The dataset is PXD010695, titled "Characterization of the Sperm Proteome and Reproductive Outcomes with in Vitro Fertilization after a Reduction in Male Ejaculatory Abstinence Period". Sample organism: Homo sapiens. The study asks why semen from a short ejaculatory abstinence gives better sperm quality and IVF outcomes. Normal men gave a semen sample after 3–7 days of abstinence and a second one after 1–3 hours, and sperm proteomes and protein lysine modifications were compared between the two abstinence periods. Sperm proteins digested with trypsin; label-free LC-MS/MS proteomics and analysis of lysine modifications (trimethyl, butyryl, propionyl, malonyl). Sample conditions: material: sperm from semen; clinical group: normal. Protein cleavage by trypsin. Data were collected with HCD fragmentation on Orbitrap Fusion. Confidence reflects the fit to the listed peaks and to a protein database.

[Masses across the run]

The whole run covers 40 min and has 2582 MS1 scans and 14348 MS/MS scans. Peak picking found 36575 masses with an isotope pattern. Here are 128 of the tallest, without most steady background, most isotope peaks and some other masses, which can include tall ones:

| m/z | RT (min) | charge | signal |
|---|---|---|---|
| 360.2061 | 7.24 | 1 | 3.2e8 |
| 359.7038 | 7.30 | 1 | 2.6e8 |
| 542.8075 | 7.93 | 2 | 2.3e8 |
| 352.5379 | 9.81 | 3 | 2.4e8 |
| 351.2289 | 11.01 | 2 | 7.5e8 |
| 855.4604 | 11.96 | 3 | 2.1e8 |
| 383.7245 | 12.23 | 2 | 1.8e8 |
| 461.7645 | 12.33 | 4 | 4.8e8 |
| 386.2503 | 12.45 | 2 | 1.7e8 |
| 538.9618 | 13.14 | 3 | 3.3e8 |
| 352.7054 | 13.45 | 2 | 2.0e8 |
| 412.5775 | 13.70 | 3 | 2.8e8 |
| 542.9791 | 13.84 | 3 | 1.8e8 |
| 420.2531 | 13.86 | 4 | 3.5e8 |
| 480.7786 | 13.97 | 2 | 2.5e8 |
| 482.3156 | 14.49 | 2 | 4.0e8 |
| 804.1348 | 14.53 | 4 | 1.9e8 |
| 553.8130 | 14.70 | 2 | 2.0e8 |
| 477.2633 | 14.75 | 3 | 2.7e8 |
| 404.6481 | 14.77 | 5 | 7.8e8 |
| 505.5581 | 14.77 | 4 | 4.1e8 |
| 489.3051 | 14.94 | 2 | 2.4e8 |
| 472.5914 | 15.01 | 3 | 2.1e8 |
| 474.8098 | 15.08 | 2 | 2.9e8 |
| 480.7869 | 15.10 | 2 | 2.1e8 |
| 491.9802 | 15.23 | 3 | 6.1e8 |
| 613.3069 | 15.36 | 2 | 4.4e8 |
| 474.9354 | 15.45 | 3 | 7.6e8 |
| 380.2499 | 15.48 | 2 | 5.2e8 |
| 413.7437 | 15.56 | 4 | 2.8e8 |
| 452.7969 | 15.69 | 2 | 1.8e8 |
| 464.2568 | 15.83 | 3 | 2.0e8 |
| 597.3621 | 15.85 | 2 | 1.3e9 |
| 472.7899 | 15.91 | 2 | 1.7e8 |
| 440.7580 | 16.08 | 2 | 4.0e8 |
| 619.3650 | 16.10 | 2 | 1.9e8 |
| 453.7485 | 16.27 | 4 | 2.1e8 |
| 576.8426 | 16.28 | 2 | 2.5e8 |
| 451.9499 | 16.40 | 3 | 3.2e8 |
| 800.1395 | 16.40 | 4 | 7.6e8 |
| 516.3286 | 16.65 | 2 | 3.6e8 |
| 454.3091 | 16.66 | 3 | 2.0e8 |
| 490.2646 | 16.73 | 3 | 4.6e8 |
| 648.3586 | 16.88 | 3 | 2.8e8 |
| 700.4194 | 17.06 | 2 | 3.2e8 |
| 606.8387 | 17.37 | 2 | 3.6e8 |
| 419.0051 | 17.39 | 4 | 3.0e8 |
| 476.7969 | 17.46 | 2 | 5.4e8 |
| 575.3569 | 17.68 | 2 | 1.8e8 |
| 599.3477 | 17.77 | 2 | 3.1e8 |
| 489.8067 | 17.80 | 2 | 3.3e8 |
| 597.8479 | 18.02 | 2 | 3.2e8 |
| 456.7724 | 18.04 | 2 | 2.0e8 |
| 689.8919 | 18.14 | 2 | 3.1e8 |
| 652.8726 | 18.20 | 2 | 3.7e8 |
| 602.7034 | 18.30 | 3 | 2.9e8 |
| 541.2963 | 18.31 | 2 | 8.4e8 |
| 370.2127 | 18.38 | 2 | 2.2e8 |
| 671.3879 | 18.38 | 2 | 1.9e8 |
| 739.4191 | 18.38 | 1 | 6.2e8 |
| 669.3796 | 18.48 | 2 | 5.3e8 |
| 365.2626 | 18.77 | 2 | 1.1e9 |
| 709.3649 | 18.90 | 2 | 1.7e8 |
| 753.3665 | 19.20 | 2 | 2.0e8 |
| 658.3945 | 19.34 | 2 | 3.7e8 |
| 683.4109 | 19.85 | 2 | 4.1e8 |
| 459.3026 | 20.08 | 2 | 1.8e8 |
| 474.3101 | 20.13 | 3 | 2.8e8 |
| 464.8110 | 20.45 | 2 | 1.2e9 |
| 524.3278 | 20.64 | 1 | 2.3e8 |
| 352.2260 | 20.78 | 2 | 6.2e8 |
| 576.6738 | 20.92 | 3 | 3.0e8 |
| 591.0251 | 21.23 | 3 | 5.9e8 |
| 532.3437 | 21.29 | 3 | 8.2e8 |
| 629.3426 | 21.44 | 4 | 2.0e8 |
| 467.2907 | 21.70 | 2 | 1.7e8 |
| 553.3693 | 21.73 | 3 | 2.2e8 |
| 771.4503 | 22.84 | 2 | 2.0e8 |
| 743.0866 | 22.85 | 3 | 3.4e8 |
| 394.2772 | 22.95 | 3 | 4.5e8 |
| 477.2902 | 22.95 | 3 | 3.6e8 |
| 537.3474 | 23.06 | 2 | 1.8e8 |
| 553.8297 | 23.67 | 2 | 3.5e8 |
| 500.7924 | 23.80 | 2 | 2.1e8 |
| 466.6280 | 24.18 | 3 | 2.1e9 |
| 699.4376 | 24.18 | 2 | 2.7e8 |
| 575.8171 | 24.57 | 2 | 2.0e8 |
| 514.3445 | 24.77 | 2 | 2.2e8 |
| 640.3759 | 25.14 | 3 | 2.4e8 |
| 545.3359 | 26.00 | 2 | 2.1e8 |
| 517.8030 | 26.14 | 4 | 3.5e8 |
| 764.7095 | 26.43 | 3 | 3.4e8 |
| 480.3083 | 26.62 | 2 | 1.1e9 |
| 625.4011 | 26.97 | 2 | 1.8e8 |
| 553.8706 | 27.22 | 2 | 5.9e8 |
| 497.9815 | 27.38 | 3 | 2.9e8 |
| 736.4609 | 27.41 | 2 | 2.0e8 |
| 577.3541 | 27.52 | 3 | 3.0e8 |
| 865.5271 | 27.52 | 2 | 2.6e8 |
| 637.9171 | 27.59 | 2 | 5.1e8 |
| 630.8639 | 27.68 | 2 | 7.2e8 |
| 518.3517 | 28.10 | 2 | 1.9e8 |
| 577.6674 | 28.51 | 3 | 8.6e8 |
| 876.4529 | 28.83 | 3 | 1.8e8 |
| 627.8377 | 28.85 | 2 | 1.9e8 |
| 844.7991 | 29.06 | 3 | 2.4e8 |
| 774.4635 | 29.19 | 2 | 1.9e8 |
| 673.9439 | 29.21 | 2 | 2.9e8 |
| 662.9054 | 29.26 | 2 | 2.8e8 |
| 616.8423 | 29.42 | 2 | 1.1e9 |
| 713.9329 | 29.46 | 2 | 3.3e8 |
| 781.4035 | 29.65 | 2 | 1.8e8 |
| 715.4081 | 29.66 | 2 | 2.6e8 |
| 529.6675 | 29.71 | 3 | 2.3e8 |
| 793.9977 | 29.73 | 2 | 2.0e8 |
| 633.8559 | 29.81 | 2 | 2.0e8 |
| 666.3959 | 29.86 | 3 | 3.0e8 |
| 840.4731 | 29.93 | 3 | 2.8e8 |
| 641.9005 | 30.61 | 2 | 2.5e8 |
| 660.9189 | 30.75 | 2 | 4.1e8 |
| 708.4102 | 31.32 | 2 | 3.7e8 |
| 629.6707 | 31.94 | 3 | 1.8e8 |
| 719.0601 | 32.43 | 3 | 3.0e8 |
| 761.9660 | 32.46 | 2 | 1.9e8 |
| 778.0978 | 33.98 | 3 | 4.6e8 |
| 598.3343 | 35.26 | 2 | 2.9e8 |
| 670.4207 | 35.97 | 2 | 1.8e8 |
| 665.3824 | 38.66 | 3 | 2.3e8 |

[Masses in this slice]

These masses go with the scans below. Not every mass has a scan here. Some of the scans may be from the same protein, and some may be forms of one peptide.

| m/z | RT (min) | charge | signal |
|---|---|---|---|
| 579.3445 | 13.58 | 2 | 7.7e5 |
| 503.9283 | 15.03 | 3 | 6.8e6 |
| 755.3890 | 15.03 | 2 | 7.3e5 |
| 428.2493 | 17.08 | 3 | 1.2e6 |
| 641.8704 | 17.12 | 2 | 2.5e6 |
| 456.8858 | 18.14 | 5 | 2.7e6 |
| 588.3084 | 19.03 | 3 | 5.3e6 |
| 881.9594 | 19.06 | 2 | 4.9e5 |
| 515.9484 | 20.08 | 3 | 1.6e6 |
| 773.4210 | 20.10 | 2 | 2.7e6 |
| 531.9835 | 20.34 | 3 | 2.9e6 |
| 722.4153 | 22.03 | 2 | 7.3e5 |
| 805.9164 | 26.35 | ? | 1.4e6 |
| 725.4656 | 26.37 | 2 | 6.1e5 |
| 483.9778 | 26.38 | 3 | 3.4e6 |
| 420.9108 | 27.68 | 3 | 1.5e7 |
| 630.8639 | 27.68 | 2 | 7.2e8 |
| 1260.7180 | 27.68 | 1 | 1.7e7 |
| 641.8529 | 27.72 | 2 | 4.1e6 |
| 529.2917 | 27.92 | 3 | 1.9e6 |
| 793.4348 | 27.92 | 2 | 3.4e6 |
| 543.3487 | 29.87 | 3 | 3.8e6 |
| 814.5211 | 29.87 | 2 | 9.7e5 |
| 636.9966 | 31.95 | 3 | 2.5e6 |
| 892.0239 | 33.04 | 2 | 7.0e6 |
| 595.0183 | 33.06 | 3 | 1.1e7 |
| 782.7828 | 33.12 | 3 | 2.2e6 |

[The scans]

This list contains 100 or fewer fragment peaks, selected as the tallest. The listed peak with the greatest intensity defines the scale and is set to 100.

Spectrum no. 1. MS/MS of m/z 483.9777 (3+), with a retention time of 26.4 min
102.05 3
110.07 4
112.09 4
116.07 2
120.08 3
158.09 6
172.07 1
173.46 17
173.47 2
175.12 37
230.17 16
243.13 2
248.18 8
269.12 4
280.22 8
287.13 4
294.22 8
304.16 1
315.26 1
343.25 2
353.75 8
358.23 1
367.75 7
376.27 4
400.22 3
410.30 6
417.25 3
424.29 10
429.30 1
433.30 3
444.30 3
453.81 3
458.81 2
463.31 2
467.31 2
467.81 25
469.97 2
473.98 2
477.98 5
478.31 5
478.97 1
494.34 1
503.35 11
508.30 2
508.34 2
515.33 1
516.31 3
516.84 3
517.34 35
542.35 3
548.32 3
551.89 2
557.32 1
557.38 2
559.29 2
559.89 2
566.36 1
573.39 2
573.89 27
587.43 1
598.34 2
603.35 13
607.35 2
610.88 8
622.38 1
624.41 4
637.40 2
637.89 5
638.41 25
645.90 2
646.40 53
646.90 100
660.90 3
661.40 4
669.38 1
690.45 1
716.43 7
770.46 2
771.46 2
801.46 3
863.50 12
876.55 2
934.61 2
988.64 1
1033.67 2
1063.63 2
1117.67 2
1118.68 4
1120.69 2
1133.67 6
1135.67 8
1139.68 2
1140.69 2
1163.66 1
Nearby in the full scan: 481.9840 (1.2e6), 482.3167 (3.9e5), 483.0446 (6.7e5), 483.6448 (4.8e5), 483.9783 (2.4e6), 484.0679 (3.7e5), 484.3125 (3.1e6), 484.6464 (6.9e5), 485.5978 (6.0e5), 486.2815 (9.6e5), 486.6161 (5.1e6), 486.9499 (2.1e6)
Annotation:
* 102.05 = imm(E)
* 112.09 = imm(R-NH3)
* 120.08 = imm(F)
* 158.09 = y1-NH3+
* 175.12 = y1+
* 230.17 = cleaved tag
* 287.13 = y2-NH3+
* 294.22 = b1++
* 304.16 = y2+
* 367.75 = b2++
* 400.22 = y3-NH3+
* 417.25 = y3+
* 424.29 = b3++
* 458.81 = b4-H2O++
* 467.81 = b4++
* 477.98 = prec-H2O+++
* 478.31 = prec-H2O+++ isotope
* 508.34 = b5-H2O++
* 516.31 = y4+
* 517.34 = b5++
* 573.89 = b6++
* 587.43 = b1+
* 603.35 = y5+
* 638.41 = b7++
* 716.43 = y6+
* 863.50 = y7+
* 934.61 = b4+
* 1033.67 = b5+
Proposed sequence: [TMT6plex]-K[TMT6plex]FLSVLER 0.99
Protein: Epoxide hydrolase 1 (EPHX1, P07099)

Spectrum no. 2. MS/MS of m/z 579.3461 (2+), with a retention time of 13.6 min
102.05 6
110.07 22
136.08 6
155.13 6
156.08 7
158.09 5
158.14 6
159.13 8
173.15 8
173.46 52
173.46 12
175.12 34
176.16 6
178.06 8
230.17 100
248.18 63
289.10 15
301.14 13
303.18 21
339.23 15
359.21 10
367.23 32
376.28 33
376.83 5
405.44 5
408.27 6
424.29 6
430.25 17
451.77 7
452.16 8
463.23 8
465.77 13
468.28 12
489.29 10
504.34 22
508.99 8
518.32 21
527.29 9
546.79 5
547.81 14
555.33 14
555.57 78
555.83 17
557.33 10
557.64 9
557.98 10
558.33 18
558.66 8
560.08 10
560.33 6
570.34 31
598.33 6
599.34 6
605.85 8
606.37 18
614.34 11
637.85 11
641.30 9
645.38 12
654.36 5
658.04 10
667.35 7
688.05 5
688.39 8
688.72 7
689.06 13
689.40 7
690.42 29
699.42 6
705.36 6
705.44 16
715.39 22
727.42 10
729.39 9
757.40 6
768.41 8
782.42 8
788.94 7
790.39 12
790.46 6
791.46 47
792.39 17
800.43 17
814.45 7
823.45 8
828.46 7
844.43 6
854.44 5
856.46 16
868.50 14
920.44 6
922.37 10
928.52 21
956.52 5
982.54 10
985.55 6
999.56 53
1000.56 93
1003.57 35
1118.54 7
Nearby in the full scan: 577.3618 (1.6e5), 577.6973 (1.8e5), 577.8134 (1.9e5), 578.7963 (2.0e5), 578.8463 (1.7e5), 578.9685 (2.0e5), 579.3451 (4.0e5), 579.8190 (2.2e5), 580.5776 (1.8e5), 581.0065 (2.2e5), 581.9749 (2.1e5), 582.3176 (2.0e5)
Annotation: -
Proposed sequence: unknown

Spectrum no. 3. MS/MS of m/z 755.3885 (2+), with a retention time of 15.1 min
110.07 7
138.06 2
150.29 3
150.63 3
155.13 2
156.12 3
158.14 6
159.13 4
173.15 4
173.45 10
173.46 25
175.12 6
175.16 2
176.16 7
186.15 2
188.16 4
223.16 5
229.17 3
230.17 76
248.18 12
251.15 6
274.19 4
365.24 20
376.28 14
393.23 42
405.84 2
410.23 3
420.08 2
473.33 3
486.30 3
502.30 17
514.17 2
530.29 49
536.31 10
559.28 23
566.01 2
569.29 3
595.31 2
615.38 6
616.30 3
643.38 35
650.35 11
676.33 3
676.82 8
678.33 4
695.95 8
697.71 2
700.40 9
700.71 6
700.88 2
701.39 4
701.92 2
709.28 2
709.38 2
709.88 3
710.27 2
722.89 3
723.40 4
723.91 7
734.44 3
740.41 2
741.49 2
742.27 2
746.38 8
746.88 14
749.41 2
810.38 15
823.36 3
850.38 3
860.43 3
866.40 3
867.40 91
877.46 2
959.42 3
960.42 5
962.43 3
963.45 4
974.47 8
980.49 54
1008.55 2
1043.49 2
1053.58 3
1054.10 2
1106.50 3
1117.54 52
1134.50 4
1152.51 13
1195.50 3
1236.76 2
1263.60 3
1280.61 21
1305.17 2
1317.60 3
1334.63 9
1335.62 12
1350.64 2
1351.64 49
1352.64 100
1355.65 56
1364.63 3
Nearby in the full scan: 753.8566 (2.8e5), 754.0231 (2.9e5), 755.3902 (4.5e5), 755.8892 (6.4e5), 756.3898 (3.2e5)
Annotation:
* 110.07 = imm(H)
* 223.16 = int. HL-CO
* 230.17 = cleaved tag
* 251.15 = int. HL
* 365.24 = a1+
* 376.28 = y1+
* 393.23 = b1+
* 502.30 = a2+
* 530.29 = b2+
* 536.31 = y2+
* 559.28 = y7++
* 615.38 = a3+
* 643.38 = b3+
* 650.35 = y3+
* 700.40 = b4+
* 746.38 = prec-H2O++
* 746.88 = prec-NH3++
* 810.38 = y4+
* 850.38 = y5-NH3+
* 860.43 = b5+
* 867.40 = y5+
* 974.47 = b6+
* 980.49 = y6+
* 1106.50 = a7+
* 1117.54 = y7+
* 1134.50 = b7+
Proposed sequence: [TMT6plex]-YHLGC[Carbamidomethyl]NC[Carbamidomethyl]K[TMT6plex] 0.99
Protein: Metalloproteinase inhibitor 3 (TIMP3, P35625)

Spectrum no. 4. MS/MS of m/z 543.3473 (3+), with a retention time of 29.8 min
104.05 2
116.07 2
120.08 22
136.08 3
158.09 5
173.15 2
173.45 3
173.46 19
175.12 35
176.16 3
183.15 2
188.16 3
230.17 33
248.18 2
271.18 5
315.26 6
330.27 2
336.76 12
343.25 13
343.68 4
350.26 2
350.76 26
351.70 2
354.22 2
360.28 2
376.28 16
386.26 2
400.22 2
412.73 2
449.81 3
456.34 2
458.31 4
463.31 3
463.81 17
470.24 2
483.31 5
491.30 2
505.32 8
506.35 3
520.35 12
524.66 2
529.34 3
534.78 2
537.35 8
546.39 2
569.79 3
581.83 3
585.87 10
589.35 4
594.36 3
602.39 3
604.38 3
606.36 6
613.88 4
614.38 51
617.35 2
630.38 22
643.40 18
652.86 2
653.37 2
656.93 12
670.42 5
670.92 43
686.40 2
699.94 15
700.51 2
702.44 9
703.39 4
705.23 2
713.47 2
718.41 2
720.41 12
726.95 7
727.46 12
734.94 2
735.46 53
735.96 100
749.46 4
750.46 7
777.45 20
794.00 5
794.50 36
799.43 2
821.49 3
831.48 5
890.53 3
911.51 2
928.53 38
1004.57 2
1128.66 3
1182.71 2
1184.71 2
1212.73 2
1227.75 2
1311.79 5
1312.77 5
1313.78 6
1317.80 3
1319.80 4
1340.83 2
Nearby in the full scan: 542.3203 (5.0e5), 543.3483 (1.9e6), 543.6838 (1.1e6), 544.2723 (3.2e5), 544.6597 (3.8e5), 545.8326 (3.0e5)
Annotation:
* 104.05 = imm(M)
* 158.09 = y1-NH3+
* 175.12 = y1+
* 230.17 = cleaved tag
* 271.18 = y2-NH3+
* 315.26 = a1+
* 343.25 = b1+
* 350.76 = b2++
* 458.31 = y4+
* 463.81 = b4++
* 520.35 = b5++
* 537.35 = prec-H2O+++
* 585.87 = b6++
* 589.35 = y5+
* 614.38 = b7++
* 643.40 = y9++
* 670.92 = b8++
* 700.51 = b2+
* 727.46 = b9++
* 831.48 = y7+
* 928.53 = y8+
* 1227.75 = b7+
* 1340.83 = b8+
Proposed sequence: [TMT6plex]-LK[TMT6plex]PELMGLIR 0.99
Protein: Engulfment and cell motility protein 3 (ELMO3, Q96BJ8)

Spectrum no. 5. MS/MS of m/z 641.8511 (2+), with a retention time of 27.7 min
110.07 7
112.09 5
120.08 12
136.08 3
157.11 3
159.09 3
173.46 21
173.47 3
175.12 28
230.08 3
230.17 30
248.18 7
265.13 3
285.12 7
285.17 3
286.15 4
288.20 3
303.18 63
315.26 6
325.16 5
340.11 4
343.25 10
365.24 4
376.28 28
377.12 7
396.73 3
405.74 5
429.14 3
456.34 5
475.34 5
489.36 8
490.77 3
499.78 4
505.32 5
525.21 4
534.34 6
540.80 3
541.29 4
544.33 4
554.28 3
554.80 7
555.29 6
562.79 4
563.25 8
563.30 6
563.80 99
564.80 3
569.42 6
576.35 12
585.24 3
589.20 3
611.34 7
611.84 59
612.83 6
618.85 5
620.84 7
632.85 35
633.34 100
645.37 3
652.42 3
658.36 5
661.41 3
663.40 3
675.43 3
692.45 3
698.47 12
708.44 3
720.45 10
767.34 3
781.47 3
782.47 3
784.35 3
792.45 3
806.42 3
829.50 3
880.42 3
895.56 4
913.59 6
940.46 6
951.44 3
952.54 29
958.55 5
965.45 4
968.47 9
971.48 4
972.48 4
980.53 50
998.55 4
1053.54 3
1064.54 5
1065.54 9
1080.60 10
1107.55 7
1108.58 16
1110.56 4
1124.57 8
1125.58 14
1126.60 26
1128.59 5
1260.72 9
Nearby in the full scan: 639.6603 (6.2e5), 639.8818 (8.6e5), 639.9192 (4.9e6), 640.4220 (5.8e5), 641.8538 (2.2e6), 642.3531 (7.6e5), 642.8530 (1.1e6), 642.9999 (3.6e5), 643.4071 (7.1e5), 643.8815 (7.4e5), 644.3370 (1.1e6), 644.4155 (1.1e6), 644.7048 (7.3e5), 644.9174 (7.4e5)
Annotation: -
Proposed sequence: not identified

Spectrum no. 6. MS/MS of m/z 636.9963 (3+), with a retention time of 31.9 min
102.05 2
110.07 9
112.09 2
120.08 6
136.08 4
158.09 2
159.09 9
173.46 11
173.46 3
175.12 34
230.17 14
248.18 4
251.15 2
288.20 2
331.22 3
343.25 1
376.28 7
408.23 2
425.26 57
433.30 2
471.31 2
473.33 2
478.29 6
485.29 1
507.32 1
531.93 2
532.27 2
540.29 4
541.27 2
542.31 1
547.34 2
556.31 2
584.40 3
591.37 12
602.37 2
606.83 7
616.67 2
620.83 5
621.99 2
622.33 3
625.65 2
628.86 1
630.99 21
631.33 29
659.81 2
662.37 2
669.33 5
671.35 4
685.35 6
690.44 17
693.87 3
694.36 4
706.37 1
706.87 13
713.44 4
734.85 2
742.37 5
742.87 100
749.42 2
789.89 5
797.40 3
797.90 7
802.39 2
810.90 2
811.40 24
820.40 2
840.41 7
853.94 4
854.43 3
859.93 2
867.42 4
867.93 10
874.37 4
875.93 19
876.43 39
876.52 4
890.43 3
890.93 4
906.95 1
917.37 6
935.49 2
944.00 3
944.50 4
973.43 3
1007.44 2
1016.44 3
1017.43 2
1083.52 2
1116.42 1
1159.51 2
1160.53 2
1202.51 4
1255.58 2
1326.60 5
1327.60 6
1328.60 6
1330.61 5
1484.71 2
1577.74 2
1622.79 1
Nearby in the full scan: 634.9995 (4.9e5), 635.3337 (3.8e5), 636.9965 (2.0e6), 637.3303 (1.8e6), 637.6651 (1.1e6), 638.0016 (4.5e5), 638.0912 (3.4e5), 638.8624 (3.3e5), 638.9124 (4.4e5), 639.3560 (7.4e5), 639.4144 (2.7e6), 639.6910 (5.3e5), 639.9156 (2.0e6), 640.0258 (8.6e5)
Annotation:
* 102.05 = imm(E)
* 110.07 = imm(H)
* 112.09 = imm(R-NH3)
* 120.08 = imm(F)
* 158.09 = y1-NH3+
* 159.09 = imm(W)
* 175.12 = y1+
* 230.17 = cleaved tag
* 251.15 = int. HL
* 288.20 = y2+
* 331.22 = b1+
* 408.23 = y3-NH3+
* 425.26 = y3+
* 478.29 = b2+
* 540.29 = y4+
* 591.37 = b3+
* 630.99 = prec-H2O+++
* 631.33 = prec-NH3+++
* 659.81 = y10++
* 669.33 = y5+
* 690.44 = b4+
* 789.89 = y12++
* 802.39 = b11-H2O++
* 811.40 = b11++
* 867.93 = b12++
* 876.52 = b5+
* 917.37 = y7-NH3+
* 1016.44 = y8-NH3+
* 1202.51 = y9-NH3+
* 1484.71 = b10+
Proposed sequence: [TMT6plex]-TFLVWVNEEDHLR with a sodium ion in place of a proton (+21.982 Da); the site is not settled 0.90
Protein: Creatine kinase B-type (CKB, P12277)

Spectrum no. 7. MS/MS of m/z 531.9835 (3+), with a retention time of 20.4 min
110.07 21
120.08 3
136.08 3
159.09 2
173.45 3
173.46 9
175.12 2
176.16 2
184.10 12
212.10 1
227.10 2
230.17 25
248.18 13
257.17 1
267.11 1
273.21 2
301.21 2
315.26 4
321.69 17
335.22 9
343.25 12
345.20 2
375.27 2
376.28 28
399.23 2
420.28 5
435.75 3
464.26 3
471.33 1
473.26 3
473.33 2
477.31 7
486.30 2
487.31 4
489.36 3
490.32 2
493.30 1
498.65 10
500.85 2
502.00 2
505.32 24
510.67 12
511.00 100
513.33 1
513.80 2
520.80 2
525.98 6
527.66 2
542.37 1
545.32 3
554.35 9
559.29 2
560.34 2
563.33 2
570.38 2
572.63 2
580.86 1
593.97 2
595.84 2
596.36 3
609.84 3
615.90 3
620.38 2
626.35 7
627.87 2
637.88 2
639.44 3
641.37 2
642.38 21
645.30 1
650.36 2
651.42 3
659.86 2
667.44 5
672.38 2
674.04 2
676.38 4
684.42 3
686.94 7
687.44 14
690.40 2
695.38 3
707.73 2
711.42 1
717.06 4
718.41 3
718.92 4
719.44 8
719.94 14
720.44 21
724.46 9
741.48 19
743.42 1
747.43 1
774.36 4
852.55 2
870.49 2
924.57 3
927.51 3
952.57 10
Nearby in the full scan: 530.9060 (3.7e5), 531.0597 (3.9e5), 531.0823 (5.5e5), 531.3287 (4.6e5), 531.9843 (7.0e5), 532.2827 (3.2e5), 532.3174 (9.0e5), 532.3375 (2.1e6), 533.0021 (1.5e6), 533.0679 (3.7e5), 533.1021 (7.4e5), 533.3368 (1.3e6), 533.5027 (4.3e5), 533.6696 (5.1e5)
Annotation:
* 110.07 = imm(H)
* 230.17 = cleaved tag
* 315.26 = a1+
* 321.69 = y3++
* 343.25 = b1+
* 376.28 = y1+
* 435.75 = y4++
* 464.26 = y5++
* 487.31 = y2-H2O+
* 505.32 = y2+
* 520.80 = y6++
* 525.98 = prec-H2O+++
* 545.32 = b7++
* 554.35 = b3+
* 609.84 = b8++
* 626.35 = y8++
* 639.44 = a4+
* 642.38 = y3+
* 667.44 = b4+
* 724.46 = b5+
* 870.49 = y4+
* 924.57 = a6+
* 927.51 = y5+
* 952.57 = b6+
Proposed sequence: [TMT6plex]-LPNLGK[Succinyl]HEK[TMT6plex] 0.90
Protein: Creatine kinase B-type (CKB, P12277)

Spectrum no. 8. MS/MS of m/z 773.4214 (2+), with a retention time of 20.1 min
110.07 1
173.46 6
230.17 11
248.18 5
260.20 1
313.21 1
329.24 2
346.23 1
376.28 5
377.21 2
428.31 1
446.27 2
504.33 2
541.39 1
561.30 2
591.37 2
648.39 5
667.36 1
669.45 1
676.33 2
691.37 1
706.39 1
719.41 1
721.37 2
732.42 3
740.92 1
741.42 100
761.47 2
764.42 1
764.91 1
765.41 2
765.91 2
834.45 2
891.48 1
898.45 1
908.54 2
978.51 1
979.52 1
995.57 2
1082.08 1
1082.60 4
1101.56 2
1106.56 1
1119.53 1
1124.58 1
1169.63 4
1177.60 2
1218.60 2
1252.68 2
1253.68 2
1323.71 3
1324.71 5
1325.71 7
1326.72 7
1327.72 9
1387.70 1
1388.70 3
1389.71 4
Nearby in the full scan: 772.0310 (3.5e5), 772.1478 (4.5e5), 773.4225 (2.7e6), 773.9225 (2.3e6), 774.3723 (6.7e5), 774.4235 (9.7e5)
Annotation:
* 230.17 = cleaved tag
* 376.28 = y1+
* 377.21 = b1+
* 504.33 = y2+
* 591.37 = y3+
* 648.39 = y4+
* 721.37 = b5-CH4SO+
* 741.42 = prec-CH4SO++
* 761.47 = y5+
* 764.42 = prec-H2O++
* 764.91 = prec-NH3++
* 765.41 = prec-NH3++ isotope
* 765.91 = prec-NH3++ 2nd isotope
* 834.45 = b6-CH4SO+
* 891.48 = b7-CH4SO+
* 898.45 = b6+
* 908.54 = y6+
* 978.51 = b8-CH4SO+
* 979.52 = b8-CH4SO+ isotope
* 995.57 = y7+
* 1082.60 = y8+
* 1106.56 = b9-CH4SO+
* 1169.63 = y9+
Proposed sequence: [TMT6plex]-M[Oxidation]SSSFLGSQK[TMT6plex] 0.90
Protein: Testis anion transporter 1 (SLC26A8, Q96RN1)

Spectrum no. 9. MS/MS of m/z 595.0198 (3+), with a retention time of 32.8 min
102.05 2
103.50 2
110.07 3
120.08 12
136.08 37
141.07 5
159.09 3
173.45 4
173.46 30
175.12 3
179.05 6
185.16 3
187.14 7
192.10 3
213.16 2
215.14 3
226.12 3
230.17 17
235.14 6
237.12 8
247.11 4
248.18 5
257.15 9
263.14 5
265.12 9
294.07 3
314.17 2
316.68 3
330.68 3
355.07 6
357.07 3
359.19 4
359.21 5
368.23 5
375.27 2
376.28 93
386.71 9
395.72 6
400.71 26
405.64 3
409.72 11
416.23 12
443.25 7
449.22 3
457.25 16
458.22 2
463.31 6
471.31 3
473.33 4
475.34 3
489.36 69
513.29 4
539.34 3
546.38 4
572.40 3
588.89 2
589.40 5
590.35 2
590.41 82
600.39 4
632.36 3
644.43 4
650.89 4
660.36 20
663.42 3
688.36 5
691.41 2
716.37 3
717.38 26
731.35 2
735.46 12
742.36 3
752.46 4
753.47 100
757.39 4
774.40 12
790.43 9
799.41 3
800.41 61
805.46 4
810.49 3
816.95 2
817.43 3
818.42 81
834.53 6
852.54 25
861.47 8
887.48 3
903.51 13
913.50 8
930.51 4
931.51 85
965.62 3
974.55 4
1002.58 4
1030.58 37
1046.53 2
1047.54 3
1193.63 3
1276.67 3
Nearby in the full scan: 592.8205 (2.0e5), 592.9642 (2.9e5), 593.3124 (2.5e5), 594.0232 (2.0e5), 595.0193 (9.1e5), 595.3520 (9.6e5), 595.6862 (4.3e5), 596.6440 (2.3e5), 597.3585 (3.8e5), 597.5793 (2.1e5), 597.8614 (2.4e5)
Annotation:
* 102.05 = imm(E)
* 120.08 = imm(F)
* 136.08 = imm(Y)
* 185.16 = int. LV-CO
* 187.14 = int. TL-CO
* 213.16 = int. LV
* 215.14 = int. TL
* 230.17 = cleaved tag
* 235.14 = int. VY-CO
* 237.12 = int. YT-CO
* 247.11 = int. YT-H2O
* 263.14 = int. VY
* 265.12 = int. YT
* 359.21 = b1+
* 368.23 = y4-H2O++
* 376.28 = y1+
* 416.23 = b2+
* 489.36 = y2+
* 513.29 = b3+
* 572.40 = y3-H2O+
* 590.41 = y3+
* 632.36 = a4+
* 660.36 = b4+
* 717.38 = b5+
* 735.46 = y4-H2O+
* 753.47 = y4+
* 790.43 = a6+
* 800.41 = b6-H2O+
* 818.42 = b6+
* 834.53 = y5-H2O+
* 852.54 = y5+
* 903.51 = a7+
* 913.50 = b7-H2O+
* 931.51 = b7+
* 965.62 = y6+
* 1002.58 = a8+
* 1030.58 = b8+
* 1193.63 = b9+
* 1276.67 = b10-H2O+
Proposed sequence: [TMT6plex]-EGPFGTLVYTIK[TMT6plex] 0.99
Protein: Metalloproteinase inhibitor 3 (TIMP3, P35625)
Looks chimeric with: [TMT6plex]-TPTFAGGLFSISK[TMT6plex]/3 at m/z 595.35, with y2+ 463.31, y4+ 663.42, y5+ 810.49, b7+ 861.47, b8+ 974.55

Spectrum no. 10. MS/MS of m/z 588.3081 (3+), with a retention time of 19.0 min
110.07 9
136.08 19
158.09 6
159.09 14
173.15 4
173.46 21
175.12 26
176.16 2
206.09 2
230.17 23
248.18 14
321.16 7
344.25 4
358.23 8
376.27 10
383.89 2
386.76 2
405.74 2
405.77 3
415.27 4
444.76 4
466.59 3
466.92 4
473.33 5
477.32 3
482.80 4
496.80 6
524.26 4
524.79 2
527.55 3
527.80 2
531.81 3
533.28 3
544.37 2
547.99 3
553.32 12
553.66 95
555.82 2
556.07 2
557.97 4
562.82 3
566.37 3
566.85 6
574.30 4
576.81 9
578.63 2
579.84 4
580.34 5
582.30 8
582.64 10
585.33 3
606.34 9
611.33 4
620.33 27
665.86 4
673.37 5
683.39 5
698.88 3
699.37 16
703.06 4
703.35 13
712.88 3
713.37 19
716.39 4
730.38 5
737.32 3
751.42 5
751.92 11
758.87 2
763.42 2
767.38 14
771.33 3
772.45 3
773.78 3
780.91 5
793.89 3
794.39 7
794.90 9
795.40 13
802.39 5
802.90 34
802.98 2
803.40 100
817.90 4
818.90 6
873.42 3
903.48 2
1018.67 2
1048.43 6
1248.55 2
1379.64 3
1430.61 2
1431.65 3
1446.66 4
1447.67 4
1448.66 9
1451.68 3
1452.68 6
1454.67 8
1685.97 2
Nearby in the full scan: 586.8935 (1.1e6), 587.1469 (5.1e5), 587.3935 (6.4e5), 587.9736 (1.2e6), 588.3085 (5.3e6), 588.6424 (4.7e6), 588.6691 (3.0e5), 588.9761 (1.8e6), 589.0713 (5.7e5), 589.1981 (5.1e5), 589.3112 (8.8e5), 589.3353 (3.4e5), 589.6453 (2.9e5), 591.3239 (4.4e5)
Annotation:
* 136.08 = imm(Y)
* 158.09 = y1-NH3+
* 159.09 = imm(W)
* 175.12 = y1+
* 230.17 = cleaved tag
* 321.16 = y2-NH3+
* 358.23 = b1+
* 386.76 = b3++
* 415.27 = b4++
* 496.80 = b5++
* 524.26 = y3+
* 576.81 = b6++
* 582.30 = prec-H2O+++
* 582.64 = prec-NH3+++
* 611.33 = b7-H2O++
* 620.33 = b7++
* 703.35 = y9++
* 713.37 = b8++
* 771.33 = y5+
* 794.90 = b9++
* 795.40 = b9++ isotope
* 1048.43 = y8+
Proposed sequence: [TMT6plex]-QK[TMT6plex]GGYC[Carbamidomethyl]SWYR 0.99
Protein: Metalloproteinase inhibitor 3 (TIMP3, P35625)

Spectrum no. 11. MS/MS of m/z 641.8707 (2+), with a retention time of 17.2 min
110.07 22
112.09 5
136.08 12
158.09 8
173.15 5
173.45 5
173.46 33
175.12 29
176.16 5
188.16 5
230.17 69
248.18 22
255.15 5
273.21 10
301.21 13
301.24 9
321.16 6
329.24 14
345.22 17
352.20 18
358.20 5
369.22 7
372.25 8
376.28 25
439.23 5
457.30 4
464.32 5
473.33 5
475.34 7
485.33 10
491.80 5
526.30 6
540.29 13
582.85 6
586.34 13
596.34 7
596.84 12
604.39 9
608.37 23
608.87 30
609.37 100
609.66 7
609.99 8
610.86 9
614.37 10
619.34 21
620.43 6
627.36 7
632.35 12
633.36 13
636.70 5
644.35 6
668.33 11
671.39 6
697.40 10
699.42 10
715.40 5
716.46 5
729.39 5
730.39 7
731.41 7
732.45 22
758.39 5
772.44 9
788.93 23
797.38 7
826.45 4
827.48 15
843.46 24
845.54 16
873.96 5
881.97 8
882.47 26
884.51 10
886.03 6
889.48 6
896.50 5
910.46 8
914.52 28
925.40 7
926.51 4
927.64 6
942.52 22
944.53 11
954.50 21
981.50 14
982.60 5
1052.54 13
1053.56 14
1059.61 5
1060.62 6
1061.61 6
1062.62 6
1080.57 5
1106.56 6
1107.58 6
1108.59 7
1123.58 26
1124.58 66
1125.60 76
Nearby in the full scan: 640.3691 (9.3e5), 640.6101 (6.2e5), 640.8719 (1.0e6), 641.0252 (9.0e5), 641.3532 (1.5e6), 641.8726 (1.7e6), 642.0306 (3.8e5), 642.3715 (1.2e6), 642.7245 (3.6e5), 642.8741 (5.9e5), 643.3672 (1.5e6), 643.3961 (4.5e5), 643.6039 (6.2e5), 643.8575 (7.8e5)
Annotation:
* 112.09 = imm(R-NH3)
* 158.09 = y1-NH3+
* 175.12 = y1+
* 230.17 = cleaved tag
* 255.15 = y2-NH3+
* 301.24 = a1+
* 329.24 = b1+
* 352.20 = y3-NH3+
* 369.22 = y3+
* 439.23 = y4-NH3+
* 457.30 = b2+
* 586.34 = b3+
* 633.36 = prec-NH3++
* 697.40 = y6+
* 699.42 = b4+
* 826.45 = y7+
* 827.48 = b5+
* 896.50 = b6-H2O+
* 914.52 = b6+
* 954.50 = y8+
Proposed sequence: [TMT6plex]-VQELQSPPR 0.99
Protein: Protein unc-13 homolog B (UNC13B, O14795) (or a close relative)
Looks chimeric with: [TMT6plex]-AALEGTATYR/2 at m/z 641.35, with b2+ 372.25, b3+ 485.33, b4+ 614.37, y6+ 668.33, b5+ 671.39, b6+ 772.44, y7+ 797.38, y8+ 910.46, b8+ 944.53, y9+ 981.50

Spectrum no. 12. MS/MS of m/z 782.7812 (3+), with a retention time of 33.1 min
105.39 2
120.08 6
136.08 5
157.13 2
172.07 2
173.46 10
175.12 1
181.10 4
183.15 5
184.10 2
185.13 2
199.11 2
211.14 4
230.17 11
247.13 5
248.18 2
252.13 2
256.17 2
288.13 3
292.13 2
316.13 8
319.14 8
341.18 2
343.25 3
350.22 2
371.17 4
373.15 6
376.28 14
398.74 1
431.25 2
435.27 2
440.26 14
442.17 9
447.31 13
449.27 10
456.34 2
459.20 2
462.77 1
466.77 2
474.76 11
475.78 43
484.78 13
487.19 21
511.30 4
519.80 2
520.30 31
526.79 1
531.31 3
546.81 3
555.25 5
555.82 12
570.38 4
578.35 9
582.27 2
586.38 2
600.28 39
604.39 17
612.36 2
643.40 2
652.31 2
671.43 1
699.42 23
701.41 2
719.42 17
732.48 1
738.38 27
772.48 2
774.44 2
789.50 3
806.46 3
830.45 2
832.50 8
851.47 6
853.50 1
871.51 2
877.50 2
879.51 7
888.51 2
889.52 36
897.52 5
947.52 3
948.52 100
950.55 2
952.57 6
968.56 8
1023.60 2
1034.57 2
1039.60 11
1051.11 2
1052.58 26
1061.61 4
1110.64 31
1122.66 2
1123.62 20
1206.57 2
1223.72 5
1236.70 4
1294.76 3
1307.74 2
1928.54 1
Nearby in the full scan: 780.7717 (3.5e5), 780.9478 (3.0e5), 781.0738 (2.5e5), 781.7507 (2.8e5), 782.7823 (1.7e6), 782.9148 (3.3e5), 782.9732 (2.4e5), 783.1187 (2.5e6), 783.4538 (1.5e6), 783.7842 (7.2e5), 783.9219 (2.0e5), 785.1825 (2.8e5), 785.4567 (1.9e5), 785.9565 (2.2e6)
Annotation: -
Proposed sequence: no reliable match

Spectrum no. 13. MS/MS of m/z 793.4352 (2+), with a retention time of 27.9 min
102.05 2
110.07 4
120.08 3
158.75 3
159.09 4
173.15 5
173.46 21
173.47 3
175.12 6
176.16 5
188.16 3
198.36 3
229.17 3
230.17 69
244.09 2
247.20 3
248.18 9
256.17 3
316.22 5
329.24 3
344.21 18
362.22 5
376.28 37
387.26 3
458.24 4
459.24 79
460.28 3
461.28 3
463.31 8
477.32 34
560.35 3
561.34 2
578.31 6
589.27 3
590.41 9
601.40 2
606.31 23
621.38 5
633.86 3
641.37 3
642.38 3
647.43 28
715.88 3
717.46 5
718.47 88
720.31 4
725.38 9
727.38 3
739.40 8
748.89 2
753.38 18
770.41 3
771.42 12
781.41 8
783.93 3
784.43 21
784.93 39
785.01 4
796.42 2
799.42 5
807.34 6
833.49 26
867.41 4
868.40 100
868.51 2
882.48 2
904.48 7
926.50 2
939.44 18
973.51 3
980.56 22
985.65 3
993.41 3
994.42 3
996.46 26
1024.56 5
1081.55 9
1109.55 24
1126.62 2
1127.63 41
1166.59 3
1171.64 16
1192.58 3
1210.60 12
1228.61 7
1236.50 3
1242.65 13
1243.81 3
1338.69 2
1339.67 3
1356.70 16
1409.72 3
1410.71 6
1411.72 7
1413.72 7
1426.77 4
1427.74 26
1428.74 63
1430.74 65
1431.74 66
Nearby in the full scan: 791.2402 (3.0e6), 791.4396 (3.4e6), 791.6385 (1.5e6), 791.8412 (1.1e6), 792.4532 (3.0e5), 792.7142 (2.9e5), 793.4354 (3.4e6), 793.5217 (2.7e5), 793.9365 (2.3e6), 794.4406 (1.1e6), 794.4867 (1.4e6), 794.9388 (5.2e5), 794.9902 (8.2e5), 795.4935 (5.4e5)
Annotation:
* 120.08 = imm(F)
* 230.17 = cleaved tag
* 244.09 = int. DAG
* 316.22 = a1+
* 344.21 = b1+
* 376.28 = y1+
* 459.24 = b2+
* 477.32 = y2+
* 578.31 = a3+
* 590.41 = y3+
* 606.31 = b3+
* 647.43 = y4+
* 718.47 = y5+
* 725.38 = a4+
* 753.38 = b4+
* 784.43 = prec-H2O++
* 784.93 = prec-NH3++
* 833.49 = y6+
* 868.40 = b5+
* 939.44 = b6+
* 980.56 = y7+
* 996.46 = b7+
* 1081.55 = a8+
* 1109.55 = b8+
* 1127.63 = y8+
* 1192.58 = b9-H2O+
* 1210.60 = b9+
* 1242.65 = y9+
Proposed sequence: [TMT6plex]-NDFFDAGITK[TMT6plex] 0.99
Protein: Testis anion transporter 1 (SLC26A8, Q96RN1)

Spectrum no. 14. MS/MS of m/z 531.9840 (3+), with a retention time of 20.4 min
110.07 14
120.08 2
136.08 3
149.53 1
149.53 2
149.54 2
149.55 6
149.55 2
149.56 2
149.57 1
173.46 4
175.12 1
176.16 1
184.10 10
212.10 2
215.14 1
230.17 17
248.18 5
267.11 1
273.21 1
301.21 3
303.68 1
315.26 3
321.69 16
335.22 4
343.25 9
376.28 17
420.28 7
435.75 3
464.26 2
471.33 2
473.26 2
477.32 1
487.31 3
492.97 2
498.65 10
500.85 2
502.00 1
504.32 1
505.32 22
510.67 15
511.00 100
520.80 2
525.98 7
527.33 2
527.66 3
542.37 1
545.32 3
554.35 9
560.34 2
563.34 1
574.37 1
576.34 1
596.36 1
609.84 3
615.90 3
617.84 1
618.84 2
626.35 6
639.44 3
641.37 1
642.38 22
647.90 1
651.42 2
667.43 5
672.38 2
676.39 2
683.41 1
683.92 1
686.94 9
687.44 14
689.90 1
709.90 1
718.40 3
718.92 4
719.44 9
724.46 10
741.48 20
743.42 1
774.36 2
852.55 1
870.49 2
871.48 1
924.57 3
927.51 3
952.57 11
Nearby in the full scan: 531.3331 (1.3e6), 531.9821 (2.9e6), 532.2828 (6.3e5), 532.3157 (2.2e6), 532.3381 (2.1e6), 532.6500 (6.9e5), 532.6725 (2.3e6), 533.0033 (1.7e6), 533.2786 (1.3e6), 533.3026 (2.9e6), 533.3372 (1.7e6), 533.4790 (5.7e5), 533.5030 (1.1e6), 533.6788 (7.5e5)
Same precursor as scan 7 and at about the same time. The peaks in common include scan 7's y3+, y3++, y4+, y4++, y5+, y5++, y6++ and y8++.
Annotation:
* 110.07 = imm(H)
* 230.17 = cleaved tag
* 315.26 = a1+
* 321.69 = y3++
* 343.25 = b1+
* 376.28 = y1+
* 435.75 = y4++
* 464.26 = y5++
* 487.31 = y2-H2O+
* 505.32 = y2+
* 520.80 = y6++
* 525.98 = prec-H2O+++
* 545.32 = b7++
* 554.35 = b3+
* 609.84 = b8++
* 617.84 = y8-NH3++
* 626.35 = y8++
* 639.44 = a4+
* 642.38 = y3+
* 667.43 = b4+
* 724.46 = b5+
* 870.49 = y4+
* 924.57 = a6+
* 927.51 = y5+
* 952.57 = b6+
Proposed sequence: [TMT6plex]-LPNLGK[Succinyl]HEK[TMT6plex] 0.90
Protein: Creatine kinase B-type (CKB, P12277)

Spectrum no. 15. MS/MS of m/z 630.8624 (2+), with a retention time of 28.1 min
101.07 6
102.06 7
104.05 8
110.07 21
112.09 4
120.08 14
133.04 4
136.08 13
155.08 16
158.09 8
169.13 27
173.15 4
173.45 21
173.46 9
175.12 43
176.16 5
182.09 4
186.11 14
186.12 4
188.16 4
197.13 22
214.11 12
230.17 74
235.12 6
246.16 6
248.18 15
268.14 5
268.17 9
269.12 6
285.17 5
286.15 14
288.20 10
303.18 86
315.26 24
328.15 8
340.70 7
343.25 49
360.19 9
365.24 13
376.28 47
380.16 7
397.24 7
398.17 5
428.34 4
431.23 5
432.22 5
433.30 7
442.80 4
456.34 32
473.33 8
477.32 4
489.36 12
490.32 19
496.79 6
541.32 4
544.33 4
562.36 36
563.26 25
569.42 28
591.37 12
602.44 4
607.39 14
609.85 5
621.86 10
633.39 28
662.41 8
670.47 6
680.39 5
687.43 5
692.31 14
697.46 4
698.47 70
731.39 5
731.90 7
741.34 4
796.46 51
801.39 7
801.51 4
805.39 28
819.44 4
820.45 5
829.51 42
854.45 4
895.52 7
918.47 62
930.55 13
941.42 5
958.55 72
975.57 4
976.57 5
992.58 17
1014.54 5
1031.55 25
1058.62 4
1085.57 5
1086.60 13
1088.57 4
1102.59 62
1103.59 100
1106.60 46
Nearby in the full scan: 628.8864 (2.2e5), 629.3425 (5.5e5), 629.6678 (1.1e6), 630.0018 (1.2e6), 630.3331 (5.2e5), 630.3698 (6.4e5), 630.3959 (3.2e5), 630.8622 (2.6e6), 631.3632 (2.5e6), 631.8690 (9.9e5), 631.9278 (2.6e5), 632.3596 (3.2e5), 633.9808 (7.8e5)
Annotation:
* 101.07 = imm(Q)
* 102.06 = imm(E)
* 104.05 = imm(M)
* 112.09 = imm(R-NH3)
* 158.09 = y1-NH3+
* 175.12 = y1+
* 230.17 = cleaved tag
* 285.17 = y2-H2O+
* 286.15 = y2-NH3+
* 303.18 = y2+
* 315.26 = a1+
* 343.25 = b1+
* 428.34 = a2+
* 432.22 = y3+
* 456.34 = b2+
* 563.26 = y4+
* 569.42 = b3+
* 621.86 = prec-H2O++
* 670.47 = a4+
* 692.31 = y5+
* 698.47 = b4+
* 801.51 = a5+
* 805.39 = y6+
* 829.51 = b5+
* 918.47 = y7+
* 930.55 = a6+
* 958.55 = b6+
* 1058.62 = a7+
* 1086.60 = b7+
Proposed sequence: [TMT6plex]-LLIEMEQR 0.99
Protein: Creatine kinase B-type (CKB, P12277)

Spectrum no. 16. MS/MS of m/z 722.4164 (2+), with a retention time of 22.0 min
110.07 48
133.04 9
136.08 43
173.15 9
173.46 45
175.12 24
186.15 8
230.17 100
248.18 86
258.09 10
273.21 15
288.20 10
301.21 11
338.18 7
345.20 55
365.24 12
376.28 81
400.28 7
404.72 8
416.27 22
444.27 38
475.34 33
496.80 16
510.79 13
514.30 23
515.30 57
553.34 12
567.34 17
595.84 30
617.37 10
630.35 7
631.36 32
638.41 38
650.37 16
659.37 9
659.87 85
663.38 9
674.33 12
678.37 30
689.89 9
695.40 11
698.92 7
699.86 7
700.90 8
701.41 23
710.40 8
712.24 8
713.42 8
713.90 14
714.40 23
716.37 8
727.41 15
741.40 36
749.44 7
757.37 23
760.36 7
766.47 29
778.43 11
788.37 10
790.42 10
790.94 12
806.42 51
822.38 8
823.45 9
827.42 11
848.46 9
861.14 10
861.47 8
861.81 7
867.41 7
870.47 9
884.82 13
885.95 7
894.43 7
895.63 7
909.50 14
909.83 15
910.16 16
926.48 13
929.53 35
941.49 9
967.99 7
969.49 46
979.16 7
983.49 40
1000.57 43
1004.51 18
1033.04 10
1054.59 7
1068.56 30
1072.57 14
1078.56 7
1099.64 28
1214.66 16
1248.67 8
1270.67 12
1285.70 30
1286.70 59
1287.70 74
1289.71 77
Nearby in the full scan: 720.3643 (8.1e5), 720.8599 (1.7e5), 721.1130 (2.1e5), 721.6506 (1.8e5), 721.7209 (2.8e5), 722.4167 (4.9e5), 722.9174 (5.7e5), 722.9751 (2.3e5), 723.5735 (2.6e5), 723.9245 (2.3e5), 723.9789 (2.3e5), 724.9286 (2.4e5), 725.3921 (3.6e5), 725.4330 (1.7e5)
Annotation:
* 136.08 = imm(Y)
* 230.17 = cleaved tag
* 345.20 = b1+
* 376.28 = y1+
* 416.27 = a2+
* 444.27 = b2+
* 475.34 = y2+
* 515.30 = b3+
* 638.41 = y3+
* 650.37 = a4+
* 678.37 = b4+
* 713.90 = prec-NH3++
* 714.40 = prec-NH3++ isotope
* 749.44 = y4-NH3+
* 766.47 = y4+
* 778.43 = a5+
* 806.42 = b5+
* 929.53 = y5+
* 941.49 = a6+
* 969.49 = b6+
* 1000.57 = y6+
* 1068.56 = b7+
* 1099.64 = y7+
Proposed sequence: [TMT6plex]-DVAYQYVK[TMT6plex] 0.99
Protein: Single-stranded DNA-binding protein, mitochondrial (SSBP1, Q04837)

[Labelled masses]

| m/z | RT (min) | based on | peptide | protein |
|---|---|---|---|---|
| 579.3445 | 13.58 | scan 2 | unlabelled | - |
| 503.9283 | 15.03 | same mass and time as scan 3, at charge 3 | [TMT6plex]-YHLGC[Carbamidomethyl]NC[Carbamidomethyl]K[TMT6plex] | TIMP3 |
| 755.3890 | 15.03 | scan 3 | [TMT6plex]-YHLGC[Carbamidomethyl]NC[Carbamidomethyl]K[TMT6plex] | TIMP3 |
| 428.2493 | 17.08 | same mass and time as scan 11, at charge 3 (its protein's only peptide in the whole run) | [TMT6plex]-VQELQSPPR | UNC13B (or a close relative) (rests on one peptide) |
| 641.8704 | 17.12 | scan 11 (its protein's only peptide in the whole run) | [TMT6plex]-VQELQSPPR | UNC13B (or a close relative) (rests on one peptide) |
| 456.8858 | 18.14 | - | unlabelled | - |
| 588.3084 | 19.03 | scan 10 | [TMT6plex]-QK[TMT6plex]GGYC[Carbamidomethyl]SWYR | TIMP3 |
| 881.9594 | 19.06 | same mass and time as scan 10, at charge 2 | [TMT6plex]-QK[TMT6plex]GGYC[Carbamidomethyl]SWYR | TIMP3 |
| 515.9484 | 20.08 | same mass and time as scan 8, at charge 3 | [TMT6plex]-M[Oxidation]SSSFLGSQK[TMT6plex] | SLC26A8 |
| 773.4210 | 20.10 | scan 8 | [TMT6plex]-M[Oxidation]SSSFLGSQK[TMT6plex] | SLC26A8 |
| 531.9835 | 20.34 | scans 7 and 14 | [TMT6plex]-LPNLGK[Succinyl]HEK[TMT6plex] | CKB |
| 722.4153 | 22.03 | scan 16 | [TMT6plex]-DVAYQYVK[TMT6plex] | SSBP1 |
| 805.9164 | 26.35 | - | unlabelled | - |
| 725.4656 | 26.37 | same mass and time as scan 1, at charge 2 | [TMT6plex]-K[TMT6plex]FLSVLER | EPHX1 |
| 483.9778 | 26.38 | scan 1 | [TMT6plex]-K[TMT6plex]FLSVLER | EPHX1 |
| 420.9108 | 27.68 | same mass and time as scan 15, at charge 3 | [TMT6plex]-LLIEMEQR | CKB |
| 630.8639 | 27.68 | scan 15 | [TMT6plex]-LLIEMEQR | CKB |
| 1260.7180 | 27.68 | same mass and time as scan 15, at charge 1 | [TMT6plex]-LLIEMEQR | CKB |
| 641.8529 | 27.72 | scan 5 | unlabelled | - |
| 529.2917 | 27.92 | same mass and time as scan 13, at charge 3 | [TMT6plex]-NDFFDAGITK[TMT6plex] | SLC26A8 |
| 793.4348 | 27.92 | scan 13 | [TMT6plex]-NDFFDAGITK[TMT6plex] | SLC26A8 |
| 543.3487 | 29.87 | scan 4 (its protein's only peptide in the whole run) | [TMT6plex]-LK[TMT6plex]PELMGLIR | ELMO3 (rests on one peptide) |
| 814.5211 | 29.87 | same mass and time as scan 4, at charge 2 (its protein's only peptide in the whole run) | [TMT6plex]-LK[TMT6plex]PELMGLIR | ELMO3 (rests on one peptide) |
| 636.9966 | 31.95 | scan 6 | [TMT6plex]-TFLVWVNEEDHLR with a sodium ion in place of a proton (+21.982 Da); the site is not settled | CKB |
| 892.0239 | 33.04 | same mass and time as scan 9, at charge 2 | [TMT6plex]-EGPFGTLVYTIK[TMT6plex] | TIMP3 |
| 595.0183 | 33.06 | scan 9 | [TMT6plex]-EGPFGTLVYTIK[TMT6plex] | TIMP3 |
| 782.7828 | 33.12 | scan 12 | unlabelled | - |

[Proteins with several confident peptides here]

- Scans 3, 9 and 10: 3 peptides of Metalloproteinase inhibitor 3 (TIMP3, P35625). These scans cover residues 54-65, 139-146 and 187-196 of its 211 residues.
- Scans 6, 7, 14 and 15: 3 peptides of Creatine kinase B-type (CKB, P12277). These scans cover residues 224-236, 299-307 and 359-366 of its 381 residues.
- Scans 8 and 13: 2 peptides of Testis anion transporter 1 (SLC26A8, Q96RN1). These scans cover residues 772-781 and 832-841 of its 970 residues.